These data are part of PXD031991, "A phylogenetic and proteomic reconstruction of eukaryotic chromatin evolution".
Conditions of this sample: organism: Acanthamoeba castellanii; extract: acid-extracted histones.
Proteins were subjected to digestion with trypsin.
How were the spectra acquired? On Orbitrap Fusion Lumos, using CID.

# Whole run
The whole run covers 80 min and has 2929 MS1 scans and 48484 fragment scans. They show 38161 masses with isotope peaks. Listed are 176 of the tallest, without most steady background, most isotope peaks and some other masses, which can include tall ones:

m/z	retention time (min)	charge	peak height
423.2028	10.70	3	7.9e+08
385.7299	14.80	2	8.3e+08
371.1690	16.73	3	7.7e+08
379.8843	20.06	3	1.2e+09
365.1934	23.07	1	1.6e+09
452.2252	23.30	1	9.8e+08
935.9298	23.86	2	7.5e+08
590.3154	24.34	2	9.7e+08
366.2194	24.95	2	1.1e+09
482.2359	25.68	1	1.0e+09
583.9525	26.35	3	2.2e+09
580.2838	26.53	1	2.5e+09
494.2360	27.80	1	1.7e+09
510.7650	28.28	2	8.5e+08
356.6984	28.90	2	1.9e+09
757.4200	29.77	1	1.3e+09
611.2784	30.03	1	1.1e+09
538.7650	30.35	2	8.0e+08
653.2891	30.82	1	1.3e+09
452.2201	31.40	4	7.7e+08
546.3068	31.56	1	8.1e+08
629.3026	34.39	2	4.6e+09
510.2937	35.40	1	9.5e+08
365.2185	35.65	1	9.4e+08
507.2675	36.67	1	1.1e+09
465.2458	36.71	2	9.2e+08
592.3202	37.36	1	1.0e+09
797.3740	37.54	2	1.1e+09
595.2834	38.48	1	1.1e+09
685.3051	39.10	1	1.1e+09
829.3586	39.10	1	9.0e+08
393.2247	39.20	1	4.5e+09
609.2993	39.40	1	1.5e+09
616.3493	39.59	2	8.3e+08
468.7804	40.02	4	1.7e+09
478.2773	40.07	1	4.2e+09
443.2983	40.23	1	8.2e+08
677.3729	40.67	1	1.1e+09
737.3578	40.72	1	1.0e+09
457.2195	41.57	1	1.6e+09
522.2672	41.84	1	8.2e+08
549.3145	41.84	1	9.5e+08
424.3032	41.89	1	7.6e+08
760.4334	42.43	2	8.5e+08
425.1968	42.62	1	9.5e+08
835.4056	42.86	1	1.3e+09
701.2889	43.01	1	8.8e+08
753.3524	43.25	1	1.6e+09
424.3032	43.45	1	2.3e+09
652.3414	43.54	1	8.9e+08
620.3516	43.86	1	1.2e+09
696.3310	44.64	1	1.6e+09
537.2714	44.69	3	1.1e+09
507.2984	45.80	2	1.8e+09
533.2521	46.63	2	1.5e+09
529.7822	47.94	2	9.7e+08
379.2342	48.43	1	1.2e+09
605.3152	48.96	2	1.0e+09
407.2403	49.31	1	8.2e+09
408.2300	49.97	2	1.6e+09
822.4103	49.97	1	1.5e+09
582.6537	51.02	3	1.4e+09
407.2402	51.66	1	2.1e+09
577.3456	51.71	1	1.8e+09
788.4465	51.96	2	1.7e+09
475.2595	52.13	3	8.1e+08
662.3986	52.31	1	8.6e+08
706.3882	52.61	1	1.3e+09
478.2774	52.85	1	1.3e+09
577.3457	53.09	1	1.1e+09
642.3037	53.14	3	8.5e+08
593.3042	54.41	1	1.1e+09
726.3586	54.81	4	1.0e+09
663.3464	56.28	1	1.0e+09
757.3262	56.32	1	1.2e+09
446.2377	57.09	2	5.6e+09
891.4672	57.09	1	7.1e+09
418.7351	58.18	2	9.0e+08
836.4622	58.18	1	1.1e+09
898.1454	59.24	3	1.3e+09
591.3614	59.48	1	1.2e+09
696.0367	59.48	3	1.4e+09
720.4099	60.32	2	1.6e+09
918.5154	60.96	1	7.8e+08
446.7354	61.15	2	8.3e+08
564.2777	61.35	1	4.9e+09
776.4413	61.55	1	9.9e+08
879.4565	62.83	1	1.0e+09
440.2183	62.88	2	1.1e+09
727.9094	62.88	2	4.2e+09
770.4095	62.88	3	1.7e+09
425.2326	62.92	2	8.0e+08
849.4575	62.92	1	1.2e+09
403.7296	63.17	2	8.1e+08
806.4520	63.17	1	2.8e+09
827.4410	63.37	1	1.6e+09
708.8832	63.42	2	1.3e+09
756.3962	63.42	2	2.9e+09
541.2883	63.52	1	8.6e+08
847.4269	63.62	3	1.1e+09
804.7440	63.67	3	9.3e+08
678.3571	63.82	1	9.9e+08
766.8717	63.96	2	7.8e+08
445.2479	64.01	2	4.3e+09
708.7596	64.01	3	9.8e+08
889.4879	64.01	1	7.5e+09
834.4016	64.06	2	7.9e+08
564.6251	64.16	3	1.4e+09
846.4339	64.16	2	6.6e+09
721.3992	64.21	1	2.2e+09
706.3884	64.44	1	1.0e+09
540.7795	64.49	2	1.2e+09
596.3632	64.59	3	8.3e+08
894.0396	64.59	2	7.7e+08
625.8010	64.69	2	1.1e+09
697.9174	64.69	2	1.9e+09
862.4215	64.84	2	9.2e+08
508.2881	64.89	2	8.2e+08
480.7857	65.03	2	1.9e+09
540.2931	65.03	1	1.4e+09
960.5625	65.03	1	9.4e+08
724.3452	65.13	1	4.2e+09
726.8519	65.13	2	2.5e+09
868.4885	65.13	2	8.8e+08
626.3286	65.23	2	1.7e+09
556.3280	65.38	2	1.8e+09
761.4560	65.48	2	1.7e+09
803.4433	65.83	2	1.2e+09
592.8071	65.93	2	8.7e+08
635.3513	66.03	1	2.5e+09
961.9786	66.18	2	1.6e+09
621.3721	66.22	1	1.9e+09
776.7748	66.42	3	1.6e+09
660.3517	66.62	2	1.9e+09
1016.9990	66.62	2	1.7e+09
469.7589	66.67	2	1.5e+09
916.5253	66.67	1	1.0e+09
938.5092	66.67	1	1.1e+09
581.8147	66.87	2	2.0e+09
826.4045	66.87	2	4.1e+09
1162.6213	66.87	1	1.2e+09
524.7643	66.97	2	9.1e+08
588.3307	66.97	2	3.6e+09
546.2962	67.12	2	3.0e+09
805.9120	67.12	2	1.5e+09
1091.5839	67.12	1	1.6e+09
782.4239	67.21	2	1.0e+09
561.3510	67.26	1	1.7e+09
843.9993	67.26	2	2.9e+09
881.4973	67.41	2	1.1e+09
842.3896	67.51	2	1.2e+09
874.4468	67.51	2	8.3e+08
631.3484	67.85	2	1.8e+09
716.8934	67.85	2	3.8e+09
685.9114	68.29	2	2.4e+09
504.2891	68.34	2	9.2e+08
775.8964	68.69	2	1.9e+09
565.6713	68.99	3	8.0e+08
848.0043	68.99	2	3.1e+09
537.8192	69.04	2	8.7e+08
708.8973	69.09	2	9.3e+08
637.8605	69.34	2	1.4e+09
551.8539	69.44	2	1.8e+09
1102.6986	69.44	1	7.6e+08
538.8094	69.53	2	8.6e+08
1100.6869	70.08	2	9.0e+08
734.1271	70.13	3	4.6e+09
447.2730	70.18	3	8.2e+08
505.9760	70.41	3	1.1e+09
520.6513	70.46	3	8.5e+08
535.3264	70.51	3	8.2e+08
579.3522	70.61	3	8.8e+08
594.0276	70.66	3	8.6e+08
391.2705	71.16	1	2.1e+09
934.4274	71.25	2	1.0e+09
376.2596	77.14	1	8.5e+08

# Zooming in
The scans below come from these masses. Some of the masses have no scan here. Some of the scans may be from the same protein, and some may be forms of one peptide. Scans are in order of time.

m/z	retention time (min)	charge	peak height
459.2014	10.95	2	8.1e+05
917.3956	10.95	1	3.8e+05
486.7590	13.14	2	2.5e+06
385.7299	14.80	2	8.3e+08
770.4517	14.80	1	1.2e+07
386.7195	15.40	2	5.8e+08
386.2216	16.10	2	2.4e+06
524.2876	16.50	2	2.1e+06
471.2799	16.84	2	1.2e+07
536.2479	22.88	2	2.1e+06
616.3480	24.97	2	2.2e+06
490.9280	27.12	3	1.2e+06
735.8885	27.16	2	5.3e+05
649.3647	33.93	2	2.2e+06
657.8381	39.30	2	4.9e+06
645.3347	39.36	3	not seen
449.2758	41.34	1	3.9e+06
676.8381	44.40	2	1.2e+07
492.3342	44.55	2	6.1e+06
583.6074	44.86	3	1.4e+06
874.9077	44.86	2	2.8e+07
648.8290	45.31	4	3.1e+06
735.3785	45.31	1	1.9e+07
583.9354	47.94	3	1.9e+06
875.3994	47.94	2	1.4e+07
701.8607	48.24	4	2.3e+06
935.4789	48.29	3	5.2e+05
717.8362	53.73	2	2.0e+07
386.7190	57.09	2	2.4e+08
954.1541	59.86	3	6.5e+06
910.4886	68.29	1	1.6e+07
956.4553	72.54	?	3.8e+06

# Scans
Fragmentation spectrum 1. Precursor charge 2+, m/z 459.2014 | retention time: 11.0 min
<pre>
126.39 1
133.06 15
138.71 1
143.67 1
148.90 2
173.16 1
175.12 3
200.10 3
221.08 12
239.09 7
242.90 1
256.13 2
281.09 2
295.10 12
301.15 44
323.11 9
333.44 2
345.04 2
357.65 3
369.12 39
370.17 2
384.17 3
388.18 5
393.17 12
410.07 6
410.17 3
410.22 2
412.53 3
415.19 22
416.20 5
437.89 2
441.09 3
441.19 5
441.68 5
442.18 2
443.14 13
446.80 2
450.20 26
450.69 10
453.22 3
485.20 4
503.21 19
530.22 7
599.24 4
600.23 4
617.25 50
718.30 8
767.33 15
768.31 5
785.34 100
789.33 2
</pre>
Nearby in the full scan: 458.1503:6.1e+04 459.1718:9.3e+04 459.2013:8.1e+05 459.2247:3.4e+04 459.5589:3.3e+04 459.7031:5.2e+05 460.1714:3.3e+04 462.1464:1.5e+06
Candidates, best first: {"GAATSDNPAN": "almost certain, 99%"}
From: TRAM domain-containing protein (NVIE_003690, A0A060HGU0, Nitrososphaera viennensis)
Peak labels: y1 (133.06) | b3 (200.10) | b4 (301.15) | b5-H2O (370.17) | b5 (388.18) | y4 (415.19) | precursor-H2O++ (450.20) | precursor-NH3++ (450.69) | b6-H2O (485.20) | b6 (503.21) | y5 (530.22) | b7-H2O (599.24) | b7-NH3 (600.23) | b7 (617.25) | y7 (718.30) | b9-H2O (767.33) | b9-NH3 (768.31) | b9 (785.34) | y8 (789.33)

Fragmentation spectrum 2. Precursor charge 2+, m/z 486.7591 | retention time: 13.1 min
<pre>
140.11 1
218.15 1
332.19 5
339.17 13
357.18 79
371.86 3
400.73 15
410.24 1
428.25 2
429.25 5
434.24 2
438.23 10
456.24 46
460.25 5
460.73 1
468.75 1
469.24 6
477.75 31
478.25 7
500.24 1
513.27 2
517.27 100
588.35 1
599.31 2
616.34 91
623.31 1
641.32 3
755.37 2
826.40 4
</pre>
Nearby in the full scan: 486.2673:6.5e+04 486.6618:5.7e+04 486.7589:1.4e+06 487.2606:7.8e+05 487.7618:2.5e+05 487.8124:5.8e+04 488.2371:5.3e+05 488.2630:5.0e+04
Candidates, best first: {"DGK[Propionyl]VGQNAK": "highly likely, 90%"}
From: TRAM domain-containing protein (NVIE_003690, A0A060HGU0, Nitrososphaera viennensis)
Peak labels: y2 (218.15) | y3 (332.19) | b3-H2O (339.17) | b3 (357.18) | y7++ (400.73) | a4 (428.25) | y8++ (429.25) | b4-H2O (438.23) | b4 (456.24) | y4 (460.25) | precursor-H2O++ (477.75) | precursor-NH3++ (478.25) | y5-NH3 (500.24) | b5 (513.27) | y5 (517.27) | y6-NH3 (599.31) | y6 (616.34) | b6-H2O (623.31) | b6 (641.32) | b7 (755.37) | b8 (826.40)

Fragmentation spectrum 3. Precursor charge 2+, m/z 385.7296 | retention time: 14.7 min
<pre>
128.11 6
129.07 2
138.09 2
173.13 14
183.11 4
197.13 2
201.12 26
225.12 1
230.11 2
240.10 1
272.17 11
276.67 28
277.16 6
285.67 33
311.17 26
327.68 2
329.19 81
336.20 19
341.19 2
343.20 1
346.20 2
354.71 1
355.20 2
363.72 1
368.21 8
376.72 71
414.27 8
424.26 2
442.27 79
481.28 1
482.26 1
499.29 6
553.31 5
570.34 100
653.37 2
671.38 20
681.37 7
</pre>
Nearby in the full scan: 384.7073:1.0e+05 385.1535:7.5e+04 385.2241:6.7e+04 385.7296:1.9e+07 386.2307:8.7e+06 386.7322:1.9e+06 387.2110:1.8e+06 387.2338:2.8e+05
Candidates, best first: {"VTQIGPR": "highly likely, 90%"}
From: TRAM domain-containing protein (NVIE_003690, A0A060HGU0, Nitrososphaera viennensis)
Peak labels: a2 (173.13) | b2-H2O (183.11) | b2 (201.12) | int. TQ (230.11) | y2 (272.17) | y5-NH3++ (277.16) | y5++ (285.67) | b3-H2O (311.17) | y6-NH3++ (327.68) | y3 (329.19) | y6++ (336.20) | int. TQI (343.20) | precursor-H2O++ (376.72) | b4-H2O (424.26) | b5-H2O (481.28) | b5-NH3 (482.26) | b5 (499.29) | y5-NH3 (553.31) | y5 (570.34) | y6-H2O (653.37) | y6 (671.38)

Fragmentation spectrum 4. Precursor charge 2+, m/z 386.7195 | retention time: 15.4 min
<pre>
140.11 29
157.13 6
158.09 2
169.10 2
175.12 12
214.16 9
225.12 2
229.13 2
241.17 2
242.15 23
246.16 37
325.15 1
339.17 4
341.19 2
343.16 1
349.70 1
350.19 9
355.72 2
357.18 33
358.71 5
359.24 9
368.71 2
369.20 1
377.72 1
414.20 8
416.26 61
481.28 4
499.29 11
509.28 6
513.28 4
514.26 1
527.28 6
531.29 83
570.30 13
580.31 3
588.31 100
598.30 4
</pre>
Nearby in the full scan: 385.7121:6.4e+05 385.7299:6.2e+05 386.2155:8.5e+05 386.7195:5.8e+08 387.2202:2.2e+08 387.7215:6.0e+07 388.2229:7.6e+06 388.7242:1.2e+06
Candidates, best first: {"K[Propionyl]GDGIAR": "about even, 50%", "[Propionyl]-KGDGIAR": "about even, 40%"}
Too few site-determining ions to place the modification firmly.
From: TRAM domain-containing protein (NVIE_003690, A0A060HGU0, Nitrososphaera viennensis)
Peak labels (best match): a1 (157.13) | y1-NH3 (158.09) | y1 (175.12) | a2 (214.16) | b2-NH3 (225.12) | y2-NH3 (229.13) | b2 (242.15) | y2 (246.16) | b3-H2O (339.17) | int. GDGI (343.16) | b3 (357.18) | y3 (359.24) | precursor-H2O++ (377.72) | b4 (414.20) | y4 (416.26) | a5 (499.29) | b5-H2O (509.28) | y5-H2O (513.28) | y5-NH3 (514.26) | b5 (527.28) | y5 (531.29) | y6-H2O (570.30) | b6-H2O (580.31) | y6 (588.31)

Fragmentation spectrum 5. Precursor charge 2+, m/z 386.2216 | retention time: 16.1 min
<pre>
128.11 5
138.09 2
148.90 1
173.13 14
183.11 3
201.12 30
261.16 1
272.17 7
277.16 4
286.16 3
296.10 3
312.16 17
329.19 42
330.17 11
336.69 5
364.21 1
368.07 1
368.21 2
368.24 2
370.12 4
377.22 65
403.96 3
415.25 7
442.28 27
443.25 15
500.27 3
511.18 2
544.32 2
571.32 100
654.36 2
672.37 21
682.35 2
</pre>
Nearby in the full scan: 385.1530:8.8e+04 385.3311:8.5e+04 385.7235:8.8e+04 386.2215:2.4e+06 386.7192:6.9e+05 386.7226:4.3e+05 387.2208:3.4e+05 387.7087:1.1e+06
Against scan 3, the neutral mass is about 0.98 Da heavier. Recurring here: scan 3's b2, y2 and y3. Moved by the same mass, divided by the ion's charge: that scan's b5 to 500.27, y5 to 571.32, y5++ to 286.16, y6 to 672.37, y6++ to 336.69.
Candidates, best first: {"VTQ[Deamidated]IGPR": "almost certain, 99%"}
From: TRAM domain-containing protein (NVIE_003690, A0A060HGU0, Nitrososphaera viennensis)
Peak labels: a2 (173.13) | b2-H2O (183.11) | b2 (201.12) | y2 (272.17) | y5++ (286.16) | b3-H2O (312.16) | y3 (329.19) | b3 (330.17) | y6++ (336.69) | precursor-H2O++ (377.22) | a4 (415.25) | y4 (442.28) | b4 (443.25) | b5 (500.27) | y5 (571.32) | y6-H2O (654.36) | y6 (672.37)

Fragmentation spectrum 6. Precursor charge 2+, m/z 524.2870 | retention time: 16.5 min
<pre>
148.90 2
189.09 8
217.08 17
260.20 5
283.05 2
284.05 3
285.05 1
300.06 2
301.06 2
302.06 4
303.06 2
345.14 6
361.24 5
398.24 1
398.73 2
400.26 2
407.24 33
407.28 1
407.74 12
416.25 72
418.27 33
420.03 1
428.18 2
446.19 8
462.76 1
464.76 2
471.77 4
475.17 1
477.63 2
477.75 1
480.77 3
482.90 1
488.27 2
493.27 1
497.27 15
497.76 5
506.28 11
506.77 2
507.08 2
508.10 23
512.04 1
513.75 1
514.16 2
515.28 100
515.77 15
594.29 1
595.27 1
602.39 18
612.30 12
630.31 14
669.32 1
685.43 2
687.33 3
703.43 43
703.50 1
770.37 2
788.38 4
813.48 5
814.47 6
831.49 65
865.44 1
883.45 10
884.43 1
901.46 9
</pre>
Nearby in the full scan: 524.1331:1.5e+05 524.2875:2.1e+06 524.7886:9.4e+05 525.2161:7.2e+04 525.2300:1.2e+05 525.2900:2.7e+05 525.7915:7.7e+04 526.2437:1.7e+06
Candidates, best first: {"SEQTK[Propionyl]GTLK": "highly likely, 90%"}
From: Large ribosomal subunit protein uL29 (rpl29p, A0A060HNA6, Nitrososphaera viennensis)
Peak labels: a2 (189.09) | b2 (217.08) | y2 (260.20) | b3 (345.14) | y3 (361.24) | y4-H2O (400.26) | y7-H2O++ (407.24) | y7-NH3++ (407.74) | y7++ (416.25) | y4 (418.27) | b4-H2O (428.18) | b4 (446.19) | y8-H2O++ (471.77) | y8++ (480.77) | precursor-H2O++ (515.28) | precursor-NH3++ (515.77) | y5 (602.39) | b5-H2O (612.30) | b5 (630.31) | b6-H2O (669.32) | y6-H2O (685.43) | b6 (687.33) | y6 (703.43) | b7-H2O (770.37) | b7 (788.38) | y7-H2O (813.48) | y7-NH3 (814.47) | y7 (831.49) | b8-H2O (883.45) | b8-NH3 (884.43) | b8 (901.46)

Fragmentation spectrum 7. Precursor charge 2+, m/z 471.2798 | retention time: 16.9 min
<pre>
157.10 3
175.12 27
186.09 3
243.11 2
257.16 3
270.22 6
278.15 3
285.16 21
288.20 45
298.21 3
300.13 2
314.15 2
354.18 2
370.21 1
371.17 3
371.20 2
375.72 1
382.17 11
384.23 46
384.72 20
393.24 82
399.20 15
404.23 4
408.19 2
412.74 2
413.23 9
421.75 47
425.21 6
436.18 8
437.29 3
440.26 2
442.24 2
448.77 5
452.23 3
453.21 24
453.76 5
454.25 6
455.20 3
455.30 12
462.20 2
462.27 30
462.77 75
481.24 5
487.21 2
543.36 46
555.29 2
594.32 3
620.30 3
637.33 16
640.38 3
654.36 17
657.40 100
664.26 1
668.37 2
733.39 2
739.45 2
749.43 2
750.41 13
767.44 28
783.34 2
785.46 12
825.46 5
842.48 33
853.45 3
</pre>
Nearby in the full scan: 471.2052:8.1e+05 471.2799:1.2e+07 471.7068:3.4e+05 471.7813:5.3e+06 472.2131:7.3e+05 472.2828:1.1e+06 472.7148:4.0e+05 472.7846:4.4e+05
Candidates, best first: {"VGQNAK[Propionyl]IR": "highly likely, 90%"}
From: TRAM domain-containing protein (NVIE_003690, A0A060HGU0, Nitrososphaera viennensis)
Peak labels: b2 (157.10) | y1 (175.12) | int. GQ (186.09) | int. QN (243.11) | a3 (257.16) | int. K[Propionyl]I-CO (270.22) | b3 (285.16) | y2 (288.20) | int. K[Propionyl]I (298.21) | int. GQN (300.13) | int. QNA (314.15) | int. NAK[Propionyl] (370.21) | int. GQNA (371.17) | a4 (371.20) | b4-NH3 (382.17) | y6-NH3++ (384.72) | y6++ (393.24) | b4 (399.20) | y7-NH3++ (413.23) | y7++ (421.75) | b5-H2O (452.23) | b5-NH3 (453.21) | y3-NH3 (455.30) | precursor-H2O++ (462.27) | precursor-NH3++ (462.77) | y4 (543.36) | b6-NH3 (637.33) | y5-NH3 (640.38) | b6 (654.36) | y5 (657.40) | a7 (739.45) | b7-H2O (749.43) | b7-NH3 (750.41) | b7 (767.44) | y6 (785.46) | y7-NH3 (825.46) | y7 (842.48)

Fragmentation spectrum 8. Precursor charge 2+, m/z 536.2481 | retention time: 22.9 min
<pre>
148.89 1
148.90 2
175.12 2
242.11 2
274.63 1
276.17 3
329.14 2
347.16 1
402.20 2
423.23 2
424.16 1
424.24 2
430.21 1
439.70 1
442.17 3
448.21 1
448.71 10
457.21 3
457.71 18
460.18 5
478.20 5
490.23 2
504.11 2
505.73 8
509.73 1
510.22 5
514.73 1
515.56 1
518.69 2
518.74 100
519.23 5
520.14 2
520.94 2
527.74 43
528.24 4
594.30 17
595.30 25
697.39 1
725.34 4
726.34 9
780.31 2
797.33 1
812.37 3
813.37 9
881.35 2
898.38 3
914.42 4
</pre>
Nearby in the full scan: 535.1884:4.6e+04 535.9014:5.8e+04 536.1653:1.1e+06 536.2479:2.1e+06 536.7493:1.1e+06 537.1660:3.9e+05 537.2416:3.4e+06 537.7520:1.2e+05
Candidates, best first: {"GTTSMGNFTR": "almost certain, 99%"}
From: Large ribosomal subunit protein eL37 (rpl37e, A0A060HIF8, Nitrososphaera viennensis)
Peak labels: y1 (175.12) | b3-H2O (242.11) | y2 (276.17) | b4-H2O (329.14) | b4 (347.16) | y3 (423.23) | y8-H2O++ (448.21) | y8++ (457.21) | b5-H2O (460.18) | b5 (478.20) | y5 (594.30) | y6 (725.34) | y7 (812.37)

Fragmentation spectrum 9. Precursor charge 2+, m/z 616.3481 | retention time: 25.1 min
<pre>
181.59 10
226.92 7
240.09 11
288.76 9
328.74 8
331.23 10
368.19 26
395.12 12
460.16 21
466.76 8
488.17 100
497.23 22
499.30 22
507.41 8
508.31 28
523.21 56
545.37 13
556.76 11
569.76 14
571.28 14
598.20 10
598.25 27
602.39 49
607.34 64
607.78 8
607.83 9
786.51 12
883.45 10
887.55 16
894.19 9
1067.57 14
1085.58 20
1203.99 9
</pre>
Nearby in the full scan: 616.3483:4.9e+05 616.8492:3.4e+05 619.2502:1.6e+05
Compared with scan 6, this peptide measures about 184.12 Da heavier. Moved by the same mass: that scan's b8 to 1085.58 (b9 here), y3 to 545.37 (y4 here), y4 to 602.39 (y5 here), y5 to 786.51 (y6 here), y6 to 887.55 (y7 here).
Candidates, best first: {"SEQTK[Propionyl]GTLK[Propionyl]K": "more likely than not, 75%", "SEQTK[Propionyl]GTLKK[Propionyl]": "less likely, 10%"}
Too few site-determining ions to place the modification firmly.
From: Large ribosomal subunit protein uL29 (rpl29p, A0A060HNA6, Nitrososphaera viennensis)
Peak labels (best match): y2 (331.23) | y8-H2O++ (499.30) | y8++ (508.31) | y4 (545.37) | y5 (602.39) | precursor-H2O++ (607.34) | precursor-NH3++ (607.83) | y6 (786.51) | b8-H2O (883.45) | y7 (887.55) | b9-H2O (1067.57) | b9 (1085.58)

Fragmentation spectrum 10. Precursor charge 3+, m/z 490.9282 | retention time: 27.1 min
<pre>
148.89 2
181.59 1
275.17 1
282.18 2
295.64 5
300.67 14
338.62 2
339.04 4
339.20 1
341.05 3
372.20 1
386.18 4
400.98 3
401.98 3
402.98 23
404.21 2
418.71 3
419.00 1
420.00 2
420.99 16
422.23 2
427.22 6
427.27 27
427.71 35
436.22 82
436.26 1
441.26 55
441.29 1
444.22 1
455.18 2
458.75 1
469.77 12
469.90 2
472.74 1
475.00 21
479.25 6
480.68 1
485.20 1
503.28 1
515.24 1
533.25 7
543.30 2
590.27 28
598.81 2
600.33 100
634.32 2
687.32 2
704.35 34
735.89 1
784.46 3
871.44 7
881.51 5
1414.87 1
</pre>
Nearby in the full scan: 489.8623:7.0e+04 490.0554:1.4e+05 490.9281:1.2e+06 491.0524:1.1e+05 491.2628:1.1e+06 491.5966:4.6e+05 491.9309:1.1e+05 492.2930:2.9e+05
Candidates, best first: {"RDNFGPK[Propionyl]PVEAGK": "highly likely, 90%"}
From: TRAM domain-containing protein (NVIE_003690, A0A060HGU0, Nitrososphaera viennensis)
Peak labels: y3 (275.17) | int. PK[Propionyl] (282.18) | b5++ (295.64) | y6++ (300.67) | int. GPK[Propionyl] (339.20) | b3 (386.18) | y4 (404.21) | b7-H2O++ (427.22) | b7-NH3++ (427.71) | b7++ (436.22) | y8++ (441.26) | y9++ (469.77) | y5 (503.28) | b4-H2O (515.24) | b4 (533.25) | y10++ (543.30) | b5 (590.27) | b10++ (598.81) | y6 (600.33) | b11++ (634.32) | b6 (687.32) | precursor++ (735.89) | y7 (784.46) | b7 (871.44) | y8 (881.51)

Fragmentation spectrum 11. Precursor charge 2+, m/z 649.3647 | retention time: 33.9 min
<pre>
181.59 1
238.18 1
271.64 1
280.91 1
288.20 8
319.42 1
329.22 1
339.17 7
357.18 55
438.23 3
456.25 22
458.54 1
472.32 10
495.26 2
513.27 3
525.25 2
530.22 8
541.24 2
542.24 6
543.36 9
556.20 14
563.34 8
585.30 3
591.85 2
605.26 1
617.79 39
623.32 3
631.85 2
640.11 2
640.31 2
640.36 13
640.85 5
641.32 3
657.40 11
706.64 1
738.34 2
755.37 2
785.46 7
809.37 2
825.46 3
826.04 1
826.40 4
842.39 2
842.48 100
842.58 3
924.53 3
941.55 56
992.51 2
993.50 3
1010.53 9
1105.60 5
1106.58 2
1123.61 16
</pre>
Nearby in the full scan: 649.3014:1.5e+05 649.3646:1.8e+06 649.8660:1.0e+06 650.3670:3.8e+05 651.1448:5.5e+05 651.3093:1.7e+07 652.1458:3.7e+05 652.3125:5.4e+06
Against scan 2, the neutral mass is about 325.21 Da heavier. Shared peaks include scan 2's b3, b4, b5, b6, b7 and b8. Shifted by that mass: scan 2's y2 to 543.36 (y4 here), y3 to 657.40 (y5 here), y4 to 785.46 (y6 here), y5 to 842.48 (y7 here), y6 to 941.55 (y8 here).
Candidates, best first: {"DGK[Propionyl]VGQNAK[Propionyl]IR": "highly likely, 85%"}
From: TRAM domain-containing protein (NVIE_003690, A0A060HGU0, Nitrososphaera viennensis)
Peak labels: y2 (288.20) | b3-H2O (339.17) | b3 (357.18) | b4-H2O (438.23) | b4 (456.25) | y3 (472.32) | b5-H2O (495.26) | b5 (513.27) | y4 (543.36) | y9++ (563.34) | y10++ (591.85) | b6-H2O (623.32) | precursor-H2O++ (640.36) | precursor-NH3++ (640.85) | b6 (641.32) | y5 (657.40) | b7-NH3 (738.34) | b7 (755.37) | y6 (785.46) | b8-NH3 (809.37) | y7-NH3 (825.46) | b8 (826.40) | y7 (842.48) | y8-NH3 (924.53) | y8 (941.55) | b9-H2O (992.51) | b9-NH3 (993.50) | b9 (1010.53) | b10-H2O (1105.60) | b10-NH3 (1106.58) | b10 (1123.61)

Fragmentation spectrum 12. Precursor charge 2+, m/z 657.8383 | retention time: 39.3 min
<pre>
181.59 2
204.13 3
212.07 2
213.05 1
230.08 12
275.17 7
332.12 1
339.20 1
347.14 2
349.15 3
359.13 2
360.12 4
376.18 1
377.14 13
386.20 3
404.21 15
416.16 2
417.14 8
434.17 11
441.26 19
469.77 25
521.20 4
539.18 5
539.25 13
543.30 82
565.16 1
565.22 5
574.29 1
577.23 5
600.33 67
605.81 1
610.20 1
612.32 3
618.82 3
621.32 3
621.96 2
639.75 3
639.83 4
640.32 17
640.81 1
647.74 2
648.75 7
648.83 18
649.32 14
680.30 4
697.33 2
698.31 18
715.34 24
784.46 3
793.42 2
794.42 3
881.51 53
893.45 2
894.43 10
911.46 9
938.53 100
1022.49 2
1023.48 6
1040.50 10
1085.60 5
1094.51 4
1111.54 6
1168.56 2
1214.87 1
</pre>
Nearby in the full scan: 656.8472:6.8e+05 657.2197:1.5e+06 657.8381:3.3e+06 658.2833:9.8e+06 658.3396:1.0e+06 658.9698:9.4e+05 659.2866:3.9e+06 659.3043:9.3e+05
Compared with scan 10, the neutral mass is about 156.10 Da lighter. The peaks in common include scan 10's y3, y4, y6, y7, y8, y8++, y9++ and y10++. Moved by the same mass: scan 10's b3 to 230.08 (b2 here), b4 to 377.14 (b3 here), b5 to 434.17 (b4 here), b7 to 715.34 (b6 here).
Candidates, best first: {"DNFGPK[Propionyl]PVEAGK": "highly likely, 85%"}
From: TRAM domain-containing protein (NVIE_003690, A0A060HGU0, Nitrososphaera viennensis)
Peak labels: y2 (204.13) | b2-H2O (212.07) | b2-NH3 (213.05) | b2 (230.08) | y3 (275.17) | int. GPK[Propionyl] (339.20) | a3 (349.15) | b3-H2O (359.13) | b3-NH3 (360.12) | b3 (377.14) | y4-H2O (386.20) | y4 (404.21) | b4-H2O (416.16) | b4-NH3 (417.14) | b4 (434.17) | y8++ (441.26) | y9++ (469.77) | y10++ (543.30) | y6 (600.33) | precursor-H2O++ (648.83) | precursor-NH3++ (649.32) | b6-H2O (697.33) | b6-NH3 (698.31) | b6 (715.34) | y7 (784.46) | y8 (881.51) | b8-H2O (893.45) | b8-NH3 (894.43) | b8 (911.46) | y9 (938.53) | b9-H2O (1022.49) | b9-NH3 (1023.48) | b9 (1040.50) | y10 (1085.60) | b10-NH3 (1094.51) | b10 (1111.54) | b11 (1168.56)

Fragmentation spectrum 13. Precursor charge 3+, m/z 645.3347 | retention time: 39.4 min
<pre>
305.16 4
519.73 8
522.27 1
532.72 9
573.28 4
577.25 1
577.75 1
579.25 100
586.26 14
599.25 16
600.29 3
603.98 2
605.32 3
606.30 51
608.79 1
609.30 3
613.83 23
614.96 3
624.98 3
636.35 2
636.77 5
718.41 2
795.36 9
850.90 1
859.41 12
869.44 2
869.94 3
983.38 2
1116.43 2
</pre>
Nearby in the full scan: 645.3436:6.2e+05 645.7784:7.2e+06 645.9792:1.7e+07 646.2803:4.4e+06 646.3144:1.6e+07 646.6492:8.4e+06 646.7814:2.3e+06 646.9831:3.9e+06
Candidates, best first: {"PVEAGKEYDVQITEISR": "about even, 60%"}
From: TRAM domain-containing protein (NVIE_003690, A0A060HGU0, Nitrososphaera viennensis), if the peptide is right
Peak labels: y9-NH3++ (522.27) | b11-NH3++ (600.29) | y5 (605.32) | b11++ (608.79) | y6 (718.41) | y15++ (869.44) | y15++ 13C (869.94)

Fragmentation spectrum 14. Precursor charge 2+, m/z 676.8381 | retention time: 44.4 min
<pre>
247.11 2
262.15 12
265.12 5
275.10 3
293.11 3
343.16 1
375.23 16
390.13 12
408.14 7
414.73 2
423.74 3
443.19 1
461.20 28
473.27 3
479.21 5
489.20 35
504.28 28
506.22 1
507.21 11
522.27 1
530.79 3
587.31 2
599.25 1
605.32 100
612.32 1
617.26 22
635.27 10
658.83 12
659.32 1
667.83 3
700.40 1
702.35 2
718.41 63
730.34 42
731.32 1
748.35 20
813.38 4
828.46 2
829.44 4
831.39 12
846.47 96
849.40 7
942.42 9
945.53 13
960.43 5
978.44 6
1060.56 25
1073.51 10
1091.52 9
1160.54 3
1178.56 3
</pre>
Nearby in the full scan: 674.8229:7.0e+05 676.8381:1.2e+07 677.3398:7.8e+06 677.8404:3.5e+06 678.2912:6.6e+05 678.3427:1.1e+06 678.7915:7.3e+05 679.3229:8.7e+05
Candidates, best first: {"EYDVQITEISR": "almost certain, 99%"}
From: TRAM domain-containing protein (NVIE_003690, A0A060HGU0, Nitrososphaera viennensis)
Peak labels: y2 (262.15) | a2 (265.12) | b2-H2O (275.10) | b2 (293.11) | int. DVQ (343.16) | y3 (375.23) | b3-H2O (390.13) | b3 (408.14) | y7-H2O++ (414.73) | y7++ (423.74) | y8++ (473.27) | a4 (479.21) | b4-H2O (489.20) | y4 (504.28) | int. YDVQ (506.22) | b4 (507.21) | y9-NH3++ (522.27) | y9++ (530.79) | y5-H2O (587.31) | y5 (605.32) | y10++ (612.32) | b5-H2O (617.26) | b5 (635.27) | precursor-H2O++ (667.83) | y6-H2O (700.40) | y6 (718.41) | b6-H2O (730.34) | b6-NH3 (731.32) | b6 (748.35) | y7-H2O (828.46) | y7-NH3 (829.44) | b7-H2O (831.39) | y7 (846.47) | b7 (849.40) | y8 (945.53) | b8-H2O (960.43) | b8 (978.44) | y9 (1060.56) | b9-H2O (1073.51) | b9 (1091.52) | b10-H2O (1160.54) | b10 (1178.56)

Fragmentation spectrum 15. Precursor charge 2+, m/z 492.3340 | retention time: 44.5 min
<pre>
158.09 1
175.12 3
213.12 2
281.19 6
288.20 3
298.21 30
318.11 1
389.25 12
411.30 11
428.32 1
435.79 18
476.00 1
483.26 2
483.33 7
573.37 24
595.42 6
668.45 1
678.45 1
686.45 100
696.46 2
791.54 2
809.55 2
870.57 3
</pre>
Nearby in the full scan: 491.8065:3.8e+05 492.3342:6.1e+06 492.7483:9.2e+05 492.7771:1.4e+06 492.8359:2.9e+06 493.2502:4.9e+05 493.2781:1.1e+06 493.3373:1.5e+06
Candidates, best first: {"LK[Propionyl]LK[Propionyl]TLR": "highly likely, 90%"}
From: Large ribosomal subunit protein uL29 (rpl29p, A0A060HNA6, Nitrososphaera viennensis)
Peak labels: y1-NH3 (158.09) | y1 (175.12) | b2-NH3 (281.19) | y2 (288.20) | b2 (298.21) | y3 (389.25) | b3 (411.30) | y6++ (435.79) | precursor-H2O++ (483.33) | y4 (573.37) | b4 (595.42) | y5-H2O (668.45) | b5-H2O (678.45) | y5 (686.45) | b5 (696.46) | b6-H2O (791.54) | b6 (809.55) | y6 (870.57)

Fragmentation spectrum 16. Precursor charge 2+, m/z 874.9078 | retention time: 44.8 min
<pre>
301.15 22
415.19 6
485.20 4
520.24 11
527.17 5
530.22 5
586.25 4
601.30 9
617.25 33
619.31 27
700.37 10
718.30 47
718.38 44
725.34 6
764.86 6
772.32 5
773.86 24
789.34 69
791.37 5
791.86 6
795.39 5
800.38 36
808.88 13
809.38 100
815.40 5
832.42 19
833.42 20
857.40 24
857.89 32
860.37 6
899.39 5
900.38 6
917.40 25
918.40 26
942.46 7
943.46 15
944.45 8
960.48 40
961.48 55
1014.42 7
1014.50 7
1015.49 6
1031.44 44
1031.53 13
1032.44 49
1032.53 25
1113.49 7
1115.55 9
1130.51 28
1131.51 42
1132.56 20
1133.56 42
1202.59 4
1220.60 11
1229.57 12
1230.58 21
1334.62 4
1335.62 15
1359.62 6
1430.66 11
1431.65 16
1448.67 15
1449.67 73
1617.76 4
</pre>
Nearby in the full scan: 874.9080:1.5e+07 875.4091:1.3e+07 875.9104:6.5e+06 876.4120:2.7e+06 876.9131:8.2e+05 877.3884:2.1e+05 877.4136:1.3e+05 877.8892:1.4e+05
Compared with scan 1, the neutral mass is about 831.41 Da heavier. The peaks in common include that scan's y4, y5, y7 and y8. Moved by the same mass: that scan's b4 to 1132.56 (b12 here), b6 to 1334.62 (b14 here), b7 to 1448.67 (b15 here).
Candidates, best first: {"FATAEVVNGAATSDNPAN": "almost certain, 99%"}
From: TRAM domain-containing protein (NVIE_003690, A0A060HGU0, Nitrososphaera viennensis)
Peak labels: y3 (301.15) | y4 (415.19) | b5 (520.24) | y5 (530.22) | b6-H2O (601.30) | y6 (617.25) | b6 (619.31) | b7-H2O (700.37) | y7 (718.30) | b7 (718.38) | y8 (789.34) | b8-NH3 (815.40) | b8 (832.42) | b8 13C (833.42) | y9 (860.37) | y10-H2O (899.39) | y10 (917.40) | y10 13C (918.40) | b10-H2O (942.46) | b10 (960.48) | y11-NH3 (1014.42) | y11 (1031.44) | y11 13C (1032.44) | y12-NH3 (1113.49) | y12 (1130.51) | b12 (1132.56) | y13 (1229.57) | b14 (1334.62) | b15-H2O (1430.66) | b15-H2O 13C (1431.65) | b15 (1448.67)

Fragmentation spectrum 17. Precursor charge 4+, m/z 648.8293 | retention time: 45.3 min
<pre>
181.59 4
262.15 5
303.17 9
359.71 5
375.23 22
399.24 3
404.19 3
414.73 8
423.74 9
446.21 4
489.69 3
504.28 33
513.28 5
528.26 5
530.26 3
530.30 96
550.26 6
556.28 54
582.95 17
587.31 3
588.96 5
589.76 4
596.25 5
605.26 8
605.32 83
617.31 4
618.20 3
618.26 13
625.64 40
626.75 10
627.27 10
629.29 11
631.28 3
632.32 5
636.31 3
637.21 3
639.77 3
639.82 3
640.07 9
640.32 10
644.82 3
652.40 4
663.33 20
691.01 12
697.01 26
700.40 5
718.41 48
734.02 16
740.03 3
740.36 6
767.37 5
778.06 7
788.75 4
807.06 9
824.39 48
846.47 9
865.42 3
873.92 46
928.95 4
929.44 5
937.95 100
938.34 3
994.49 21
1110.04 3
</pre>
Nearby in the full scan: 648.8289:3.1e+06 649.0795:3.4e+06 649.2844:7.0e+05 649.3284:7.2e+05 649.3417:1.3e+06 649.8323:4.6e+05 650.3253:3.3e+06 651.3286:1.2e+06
Relative to scan 14, this peptide measures about 1239.63 Da heavier. Shared peaks include scan 14's y2, y3, y4, y5, y6, y7 and y7++.
Candidates, best first: {"DNFGPKPVEAGKEYDVQITEISR": "highly likely, 90%"}
From: TRAM domain-containing protein (NVIE_003690, A0A060HGU0, Nitrososphaera viennensis)
Peak labels: y2 (262.15) | y5++ (303.17) | y6++ (359.71) | y3 (375.23) | y7-H2O++ (414.73) | y7++ (423.74) | y4 (504.28) | b10++ (528.26) | b16+++ (582.95) | y5-H2O (587.31) | y5 (605.32) | b17+++ (625.64) | b18+++ (663.33) | b19+++ (697.01) | y6-H2O (700.40) | y6 (718.41) | b20+++ (740.03) | b20+++ 13C (740.36) | b15++ (824.39) | y7 (846.47) | b16++ (873.92) | b17-H2O++ (928.95) | b17-NH3++ (929.44) | b17++ (937.95) | b18++ (994.49)

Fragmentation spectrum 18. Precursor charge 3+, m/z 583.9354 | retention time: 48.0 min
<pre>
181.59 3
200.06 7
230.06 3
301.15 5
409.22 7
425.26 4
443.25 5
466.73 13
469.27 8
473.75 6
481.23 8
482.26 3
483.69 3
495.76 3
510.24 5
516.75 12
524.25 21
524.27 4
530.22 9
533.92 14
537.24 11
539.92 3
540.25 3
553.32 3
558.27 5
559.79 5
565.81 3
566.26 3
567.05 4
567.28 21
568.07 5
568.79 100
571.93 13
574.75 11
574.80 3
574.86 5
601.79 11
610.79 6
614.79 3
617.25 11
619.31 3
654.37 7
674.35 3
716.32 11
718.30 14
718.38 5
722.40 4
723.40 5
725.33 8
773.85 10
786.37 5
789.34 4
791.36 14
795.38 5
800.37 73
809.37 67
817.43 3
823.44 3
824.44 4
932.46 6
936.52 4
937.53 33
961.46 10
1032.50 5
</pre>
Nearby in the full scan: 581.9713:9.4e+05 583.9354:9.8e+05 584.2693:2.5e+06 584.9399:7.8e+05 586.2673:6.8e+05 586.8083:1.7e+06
Relative to scan 16, this peptide measures about 0.98 Da heavier. Shared peaks include that scan's b6, b7, y3, y5, y6, y7 and y8. Shifted by that mass: that scan's b10 to 961.46.
Candidates, best first: {"FATAEVVN[Deamidated]GAATSDNPAN": "highly likely, 85%"}
From: TRAM domain-containing protein (NVIE_003690, A0A060HGU0, Nitrososphaera viennensis)
Peak labels: y3 (301.15) | y5 (530.22) | y6 (617.25) | b6 (619.31) | y7 (718.30) | b7 (718.38) | y8 (789.34) | b10 (961.46) | b11 (1032.50)

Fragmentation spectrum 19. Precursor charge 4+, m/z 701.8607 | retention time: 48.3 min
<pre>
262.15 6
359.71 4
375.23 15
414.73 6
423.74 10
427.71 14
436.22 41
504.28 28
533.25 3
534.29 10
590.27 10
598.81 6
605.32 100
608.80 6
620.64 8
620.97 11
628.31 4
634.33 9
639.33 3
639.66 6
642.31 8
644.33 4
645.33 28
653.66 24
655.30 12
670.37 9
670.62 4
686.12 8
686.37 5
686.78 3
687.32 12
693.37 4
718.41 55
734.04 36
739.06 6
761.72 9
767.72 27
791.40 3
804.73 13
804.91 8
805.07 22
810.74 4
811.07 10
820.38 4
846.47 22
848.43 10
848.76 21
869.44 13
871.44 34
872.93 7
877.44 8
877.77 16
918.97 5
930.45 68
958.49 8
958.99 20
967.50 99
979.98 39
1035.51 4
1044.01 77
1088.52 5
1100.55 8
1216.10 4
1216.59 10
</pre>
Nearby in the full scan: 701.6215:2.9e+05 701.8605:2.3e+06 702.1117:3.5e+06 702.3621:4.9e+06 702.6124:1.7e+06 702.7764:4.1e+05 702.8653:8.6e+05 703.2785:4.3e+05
Against scan 10, this peptide measures about 1333.65 Da heavier. Shared peaks include that scan's b4, b5, b6, b7, b7++, b10++ and b11++. Shifted by that mass, divided by the ion's charge: scan 10's y6++ to 967.50 (y17++ here).
Candidates, best first: {"RDNFGPK[Propionyl]PVEAGKEYDVQITEISR": "highly likely, 90%"}
From: TRAM domain-containing protein (NVIE_003690, A0A060HGU0, Nitrososphaera viennensis)
Peak labels: y2 (262.15) | y6++ (359.71) | y3 (375.23) | y7-H2O++ (414.73) | y7++ (423.74) | b7-NH3++ (427.71) | b7++ (436.22) | y4 (504.28) | b4 (533.25) | b9++ (534.29) | b5 (590.27) | b10++ (598.81) | y5 (605.32) | b16+++ (620.64) | b16+++ 13C (620.97) | b11++ (634.33) | y17+++ (645.33) | b17+++ (653.66) | b6 (687.32) | y6 (718.41) | b19+++ (734.04) | y19+++ (739.06) | b20+++ (767.72) | b14++ (791.40) | y14++ (804.91) | b21+++ (810.74) | b21+++ 13C (811.07) | y7 (846.47) | b22+++ (848.43) | b22+++ 13C (848.76) | y15++ (869.44) | b7 (871.44) | b15++ (872.93) | b23+++ (877.44) | b23+++ 13C (877.77) | y16++ (918.97) | b16++ (930.45) | y17-H2O++ (958.49) | y17-NH3++ (958.99) | y17++ (967.50) | b17++ (979.98) | b18-NH3++ (1035.51) | b18++ (1044.01) | b19++ (1100.55)

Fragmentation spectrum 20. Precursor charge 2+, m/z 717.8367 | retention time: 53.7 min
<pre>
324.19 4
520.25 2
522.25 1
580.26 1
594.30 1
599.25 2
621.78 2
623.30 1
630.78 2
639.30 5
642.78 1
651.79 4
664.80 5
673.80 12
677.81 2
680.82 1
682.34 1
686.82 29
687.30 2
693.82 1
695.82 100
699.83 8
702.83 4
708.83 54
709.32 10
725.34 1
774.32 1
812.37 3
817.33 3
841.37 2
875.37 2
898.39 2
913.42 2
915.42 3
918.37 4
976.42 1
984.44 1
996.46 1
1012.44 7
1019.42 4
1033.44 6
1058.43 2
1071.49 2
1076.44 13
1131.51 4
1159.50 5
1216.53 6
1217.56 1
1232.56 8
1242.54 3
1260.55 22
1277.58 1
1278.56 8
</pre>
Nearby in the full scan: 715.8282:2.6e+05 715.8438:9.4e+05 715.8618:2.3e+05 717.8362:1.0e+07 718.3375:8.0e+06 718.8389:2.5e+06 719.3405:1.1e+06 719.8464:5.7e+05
Candidates, best first: {"MTKGTTSMGNFTR with an M+3 precursor": "highly likely, 85%"}
From: Large ribosomal subunit protein eL37 (rpl37e, A0A060HIF8, Nitrososphaera viennensis)
Peak labels: y4-NH3 (520.25) | y5 (594.30) | y6 (725.34) | y7 (812.37) | y8 (913.42) | y9-H2O (996.46) | y10 (1071.49)

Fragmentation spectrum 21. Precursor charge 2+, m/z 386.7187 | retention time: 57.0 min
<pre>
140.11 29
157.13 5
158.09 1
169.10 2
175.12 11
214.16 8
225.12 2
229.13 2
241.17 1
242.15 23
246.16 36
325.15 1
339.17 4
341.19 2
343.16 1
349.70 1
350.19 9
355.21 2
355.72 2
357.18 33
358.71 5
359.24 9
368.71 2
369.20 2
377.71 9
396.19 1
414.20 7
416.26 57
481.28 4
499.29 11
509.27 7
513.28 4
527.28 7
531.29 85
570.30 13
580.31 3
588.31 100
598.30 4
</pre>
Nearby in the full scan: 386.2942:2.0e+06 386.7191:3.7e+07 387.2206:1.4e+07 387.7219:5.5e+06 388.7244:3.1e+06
Candidates, best first: {"K[Propionyl]GDGIAR": "about even, 50%", "[Propionyl]-KGDGIAR": "about even, 40%"}
Too few site-determining ions to place the modification firmly.
From: TRAM domain-containing protein (NVIE_003690, A0A060HGU0, Nitrososphaera viennensis)
Peak labels (best match): a1 (157.13) | y1-NH3 (158.09) | y1 (175.12) | a2 (214.16) | b2-NH3 (225.12) | y2-NH3 (229.13) | b2 (242.15) | y2 (246.16) | b3-H2O (339.17) | int. GDGI (343.16) | b3 (357.18) | y3 (359.24) | precursor-H2O++ (377.71) | b4-H2O (396.19) | b4 (414.20) | y4 (416.26) | a5 (499.29) | b5-H2O (509.27) | y5-H2O (513.28) | b5 (527.28) | y5 (531.29) | y6-H2O (570.30) | b6-H2O (580.31) | y6 (588.31)

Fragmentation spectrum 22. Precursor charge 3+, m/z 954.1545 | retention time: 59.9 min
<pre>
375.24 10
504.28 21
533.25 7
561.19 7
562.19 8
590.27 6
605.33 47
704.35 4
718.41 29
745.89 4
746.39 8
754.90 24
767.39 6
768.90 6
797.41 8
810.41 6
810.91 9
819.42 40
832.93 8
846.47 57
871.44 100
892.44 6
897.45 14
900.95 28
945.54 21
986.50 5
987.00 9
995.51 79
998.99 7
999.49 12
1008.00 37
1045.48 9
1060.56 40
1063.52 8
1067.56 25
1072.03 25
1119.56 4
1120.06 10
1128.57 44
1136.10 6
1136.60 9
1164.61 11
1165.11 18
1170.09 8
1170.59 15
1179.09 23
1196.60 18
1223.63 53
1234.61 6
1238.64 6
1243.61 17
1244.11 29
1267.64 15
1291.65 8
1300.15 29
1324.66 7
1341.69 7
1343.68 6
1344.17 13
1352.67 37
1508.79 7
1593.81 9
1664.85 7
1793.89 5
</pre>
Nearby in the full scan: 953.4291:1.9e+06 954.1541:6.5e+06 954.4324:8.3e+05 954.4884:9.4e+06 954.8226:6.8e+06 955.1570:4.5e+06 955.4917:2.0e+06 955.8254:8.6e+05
Compared with scan 19, the neutral mass is about 56.03 Da heavier. The peaks in common include scan 19's b4, b5, b7, y3, y4, y5, y6 and y7. Shifted by that mass, divided by the ion's charge: that scan's b14++ to 819.42, b15++ to 900.95, b17++ to 1008.00, b18++ to 1072.03, b19++ to 1128.57.
Candidates, best first: {"RDNFGPK[Propionyl]PVEAGK[Propionyl]EYDVQITEISR": "about even, 55%"}
From: TRAM domain-containing protein (NVIE_003690, A0A060HGU0, Nitrososphaera viennensis), if the peptide is right
Peak labels: y3 (375.24) | y4 (504.28) | b4 (533.25) | b5 (590.27) | y5 (605.33) | y6 (718.41) | b13-H2O++ (745.89) | b13-NH3++ (746.39) | b13++ (754.90) | y12++ (768.90) | y13++ (797.41) | b14-H2O++ (810.41) | b14-NH3++ (810.91) | b14++ (819.42) | y14++ (832.93) | y7 (846.47) | b7 (871.44) | b15-NH3++ (892.44) | y15++ (897.45) | b15++ (900.95) | y8 (945.54) | y17-H2O++ (986.50) | y17-NH3++ (987.00) | y17++ (995.51) | b17-H2O++ (998.99) | b17-NH3++ (999.49) | b17++ (1008.00) | y9 (1060.56) | b18-NH3++ (1063.52) | b9 (1067.56) | b18++ (1072.03) | b19-H2O++ (1119.56) | b19-NH3++ (1120.06) | b19++ (1128.57) | y19++ (1136.10) | y19++ 13C (1136.60) | y20++ (1164.61) | y20++ 13C (1165.11) | b20-H2O++ (1170.09) | b20-NH3++ (1170.59) | b20++ (1179.09) | b10 (1196.60) | y10 (1223.63) | b21-H2O++ (1234.61) | b21++ (1243.61) | b21++ 13C (1244.11) | b11 (1267.64) | b22-NH3++ (1291.65) | b22++ (1300.15) | b12 (1324.66) | b23++ (1343.68) | y23-NH3++ (1344.17) | y11 (1352.67) | b13 (1508.79) | y13 (1593.81) | y14 (1664.85) | y15 (1793.89)

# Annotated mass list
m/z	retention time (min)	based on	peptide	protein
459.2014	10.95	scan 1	GAATSDNPAN	TRAM domain-containing protein (A0A060HGU0)
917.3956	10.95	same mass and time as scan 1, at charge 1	GAATSDNPAN	TRAM domain-containing protein (A0A060HGU0)
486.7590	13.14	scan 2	DGK[Propionyl]VGQNAK	TRAM domain-containing protein (A0A060HGU0)
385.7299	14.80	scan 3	VTQIGPR	TRAM domain-containing protein (A0A060HGU0)
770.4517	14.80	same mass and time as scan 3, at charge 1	VTQIGPR	TRAM domain-containing protein (A0A060HGU0)
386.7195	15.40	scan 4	K[Propionyl]GDGIAR (site uncertain)	TRAM domain-containing protein (A0A060HGU0)
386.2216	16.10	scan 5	VTQ[Deamidated]IGPR	TRAM domain-containing protein (A0A060HGU0)
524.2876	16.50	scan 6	SEQTK[Propionyl]GTLK	rpl29p
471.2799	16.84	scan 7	VGQNAK[Propionyl]IR	TRAM domain-containing protein (A0A060HGU0)
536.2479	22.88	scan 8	GTTSMGNFTR	rpl37e
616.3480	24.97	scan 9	SEQTK[Propionyl]GTLK[Propionyl]K (site uncertain)	rpl29p
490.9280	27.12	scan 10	RDNFGPK[Propionyl]PVEAGK	TRAM domain-containing protein (A0A060HGU0)
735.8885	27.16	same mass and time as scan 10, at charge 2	RDNFGPK[Propionyl]PVEAGK	TRAM domain-containing protein (A0A060HGU0)
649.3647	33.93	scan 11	DGK[Propionyl]VGQNAK[Propionyl]IR	TRAM domain-containing protein (A0A060HGU0)
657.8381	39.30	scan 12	DNFGPK[Propionyl]PVEAGK	TRAM domain-containing protein (A0A060HGU0)
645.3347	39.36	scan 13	PVEAGKEYDVQITEISR (uncertain)	TRAM domain-containing protein (A0A060HGU0), if the peptide is right
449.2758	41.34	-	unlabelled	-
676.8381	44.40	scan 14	EYDVQITEISR	TRAM domain-containing protein (A0A060HGU0)
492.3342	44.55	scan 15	LK[Propionyl]LK[Propionyl]TLR	rpl29p
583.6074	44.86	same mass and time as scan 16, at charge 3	FATAEVVNGAATSDNPAN	TRAM domain-containing protein (A0A060HGU0)
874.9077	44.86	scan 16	FATAEVVNGAATSDNPAN	TRAM domain-containing protein (A0A060HGU0)
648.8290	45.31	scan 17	DNFGPKPVEAGKEYDVQITEISR	TRAM domain-containing protein (A0A060HGU0)
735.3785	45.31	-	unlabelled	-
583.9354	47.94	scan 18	FATAEVVN[Deamidated]GAATSDNPAN	TRAM domain-containing protein (A0A060HGU0)
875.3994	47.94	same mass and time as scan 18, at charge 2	FATAEVVN[Deamidated]GAATSDNPAN	TRAM domain-containing protein (A0A060HGU0)
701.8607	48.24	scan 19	RDNFGPK[Propionyl]PVEAGKEYDVQITEISR	TRAM domain-containing protein (A0A060HGU0)
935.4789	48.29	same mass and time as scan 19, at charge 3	RDNFGPK[Propionyl]PVEAGKEYDVQITEISR	TRAM domain-containing protein (A0A060HGU0)
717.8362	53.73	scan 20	MTKGTTSMGNFTR with an M+3 precursor	rpl37e
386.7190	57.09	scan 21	K[Propionyl]GDGIAR (site uncertain)	TRAM domain-containing protein (A0A060HGU0)
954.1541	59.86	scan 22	RDNFGPK[Propionyl]PVEAGK[Propionyl]EYDVQITEISR (uncertain)	TRAM domain-containing protein (A0A060HGU0), if the peptide is right
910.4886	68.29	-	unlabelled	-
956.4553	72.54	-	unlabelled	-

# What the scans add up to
- Scans 1, 2, 3, 4, 5, 7, 10, 11, 12, 14, 16, 17, 18, 19 and 21: 12 peptides of TRAM domain-containing protein (NVIE_003690, A0A060HGU0, Nitrososphaera viennensis). These scans cover residues 11-41 and 51-86 of its 86 residues. Scans 13 and 22 may belong here too.
- Scans 6, 9 and 15: 3 peptides of Large ribosomal subunit protein uL29 (rpl29p, A0A060HNA6, Nitrososphaera viennensis). These scans cover residues 4-10 and 33-42 of its 69 residues.
- Scans 8 and 20: 2 peptides of Large ribosomal subunit protein eL37 (rpl37e, A0A060HIF8, Nitrososphaera viennensis). These scans cover residues 1-13 of its 56 residues.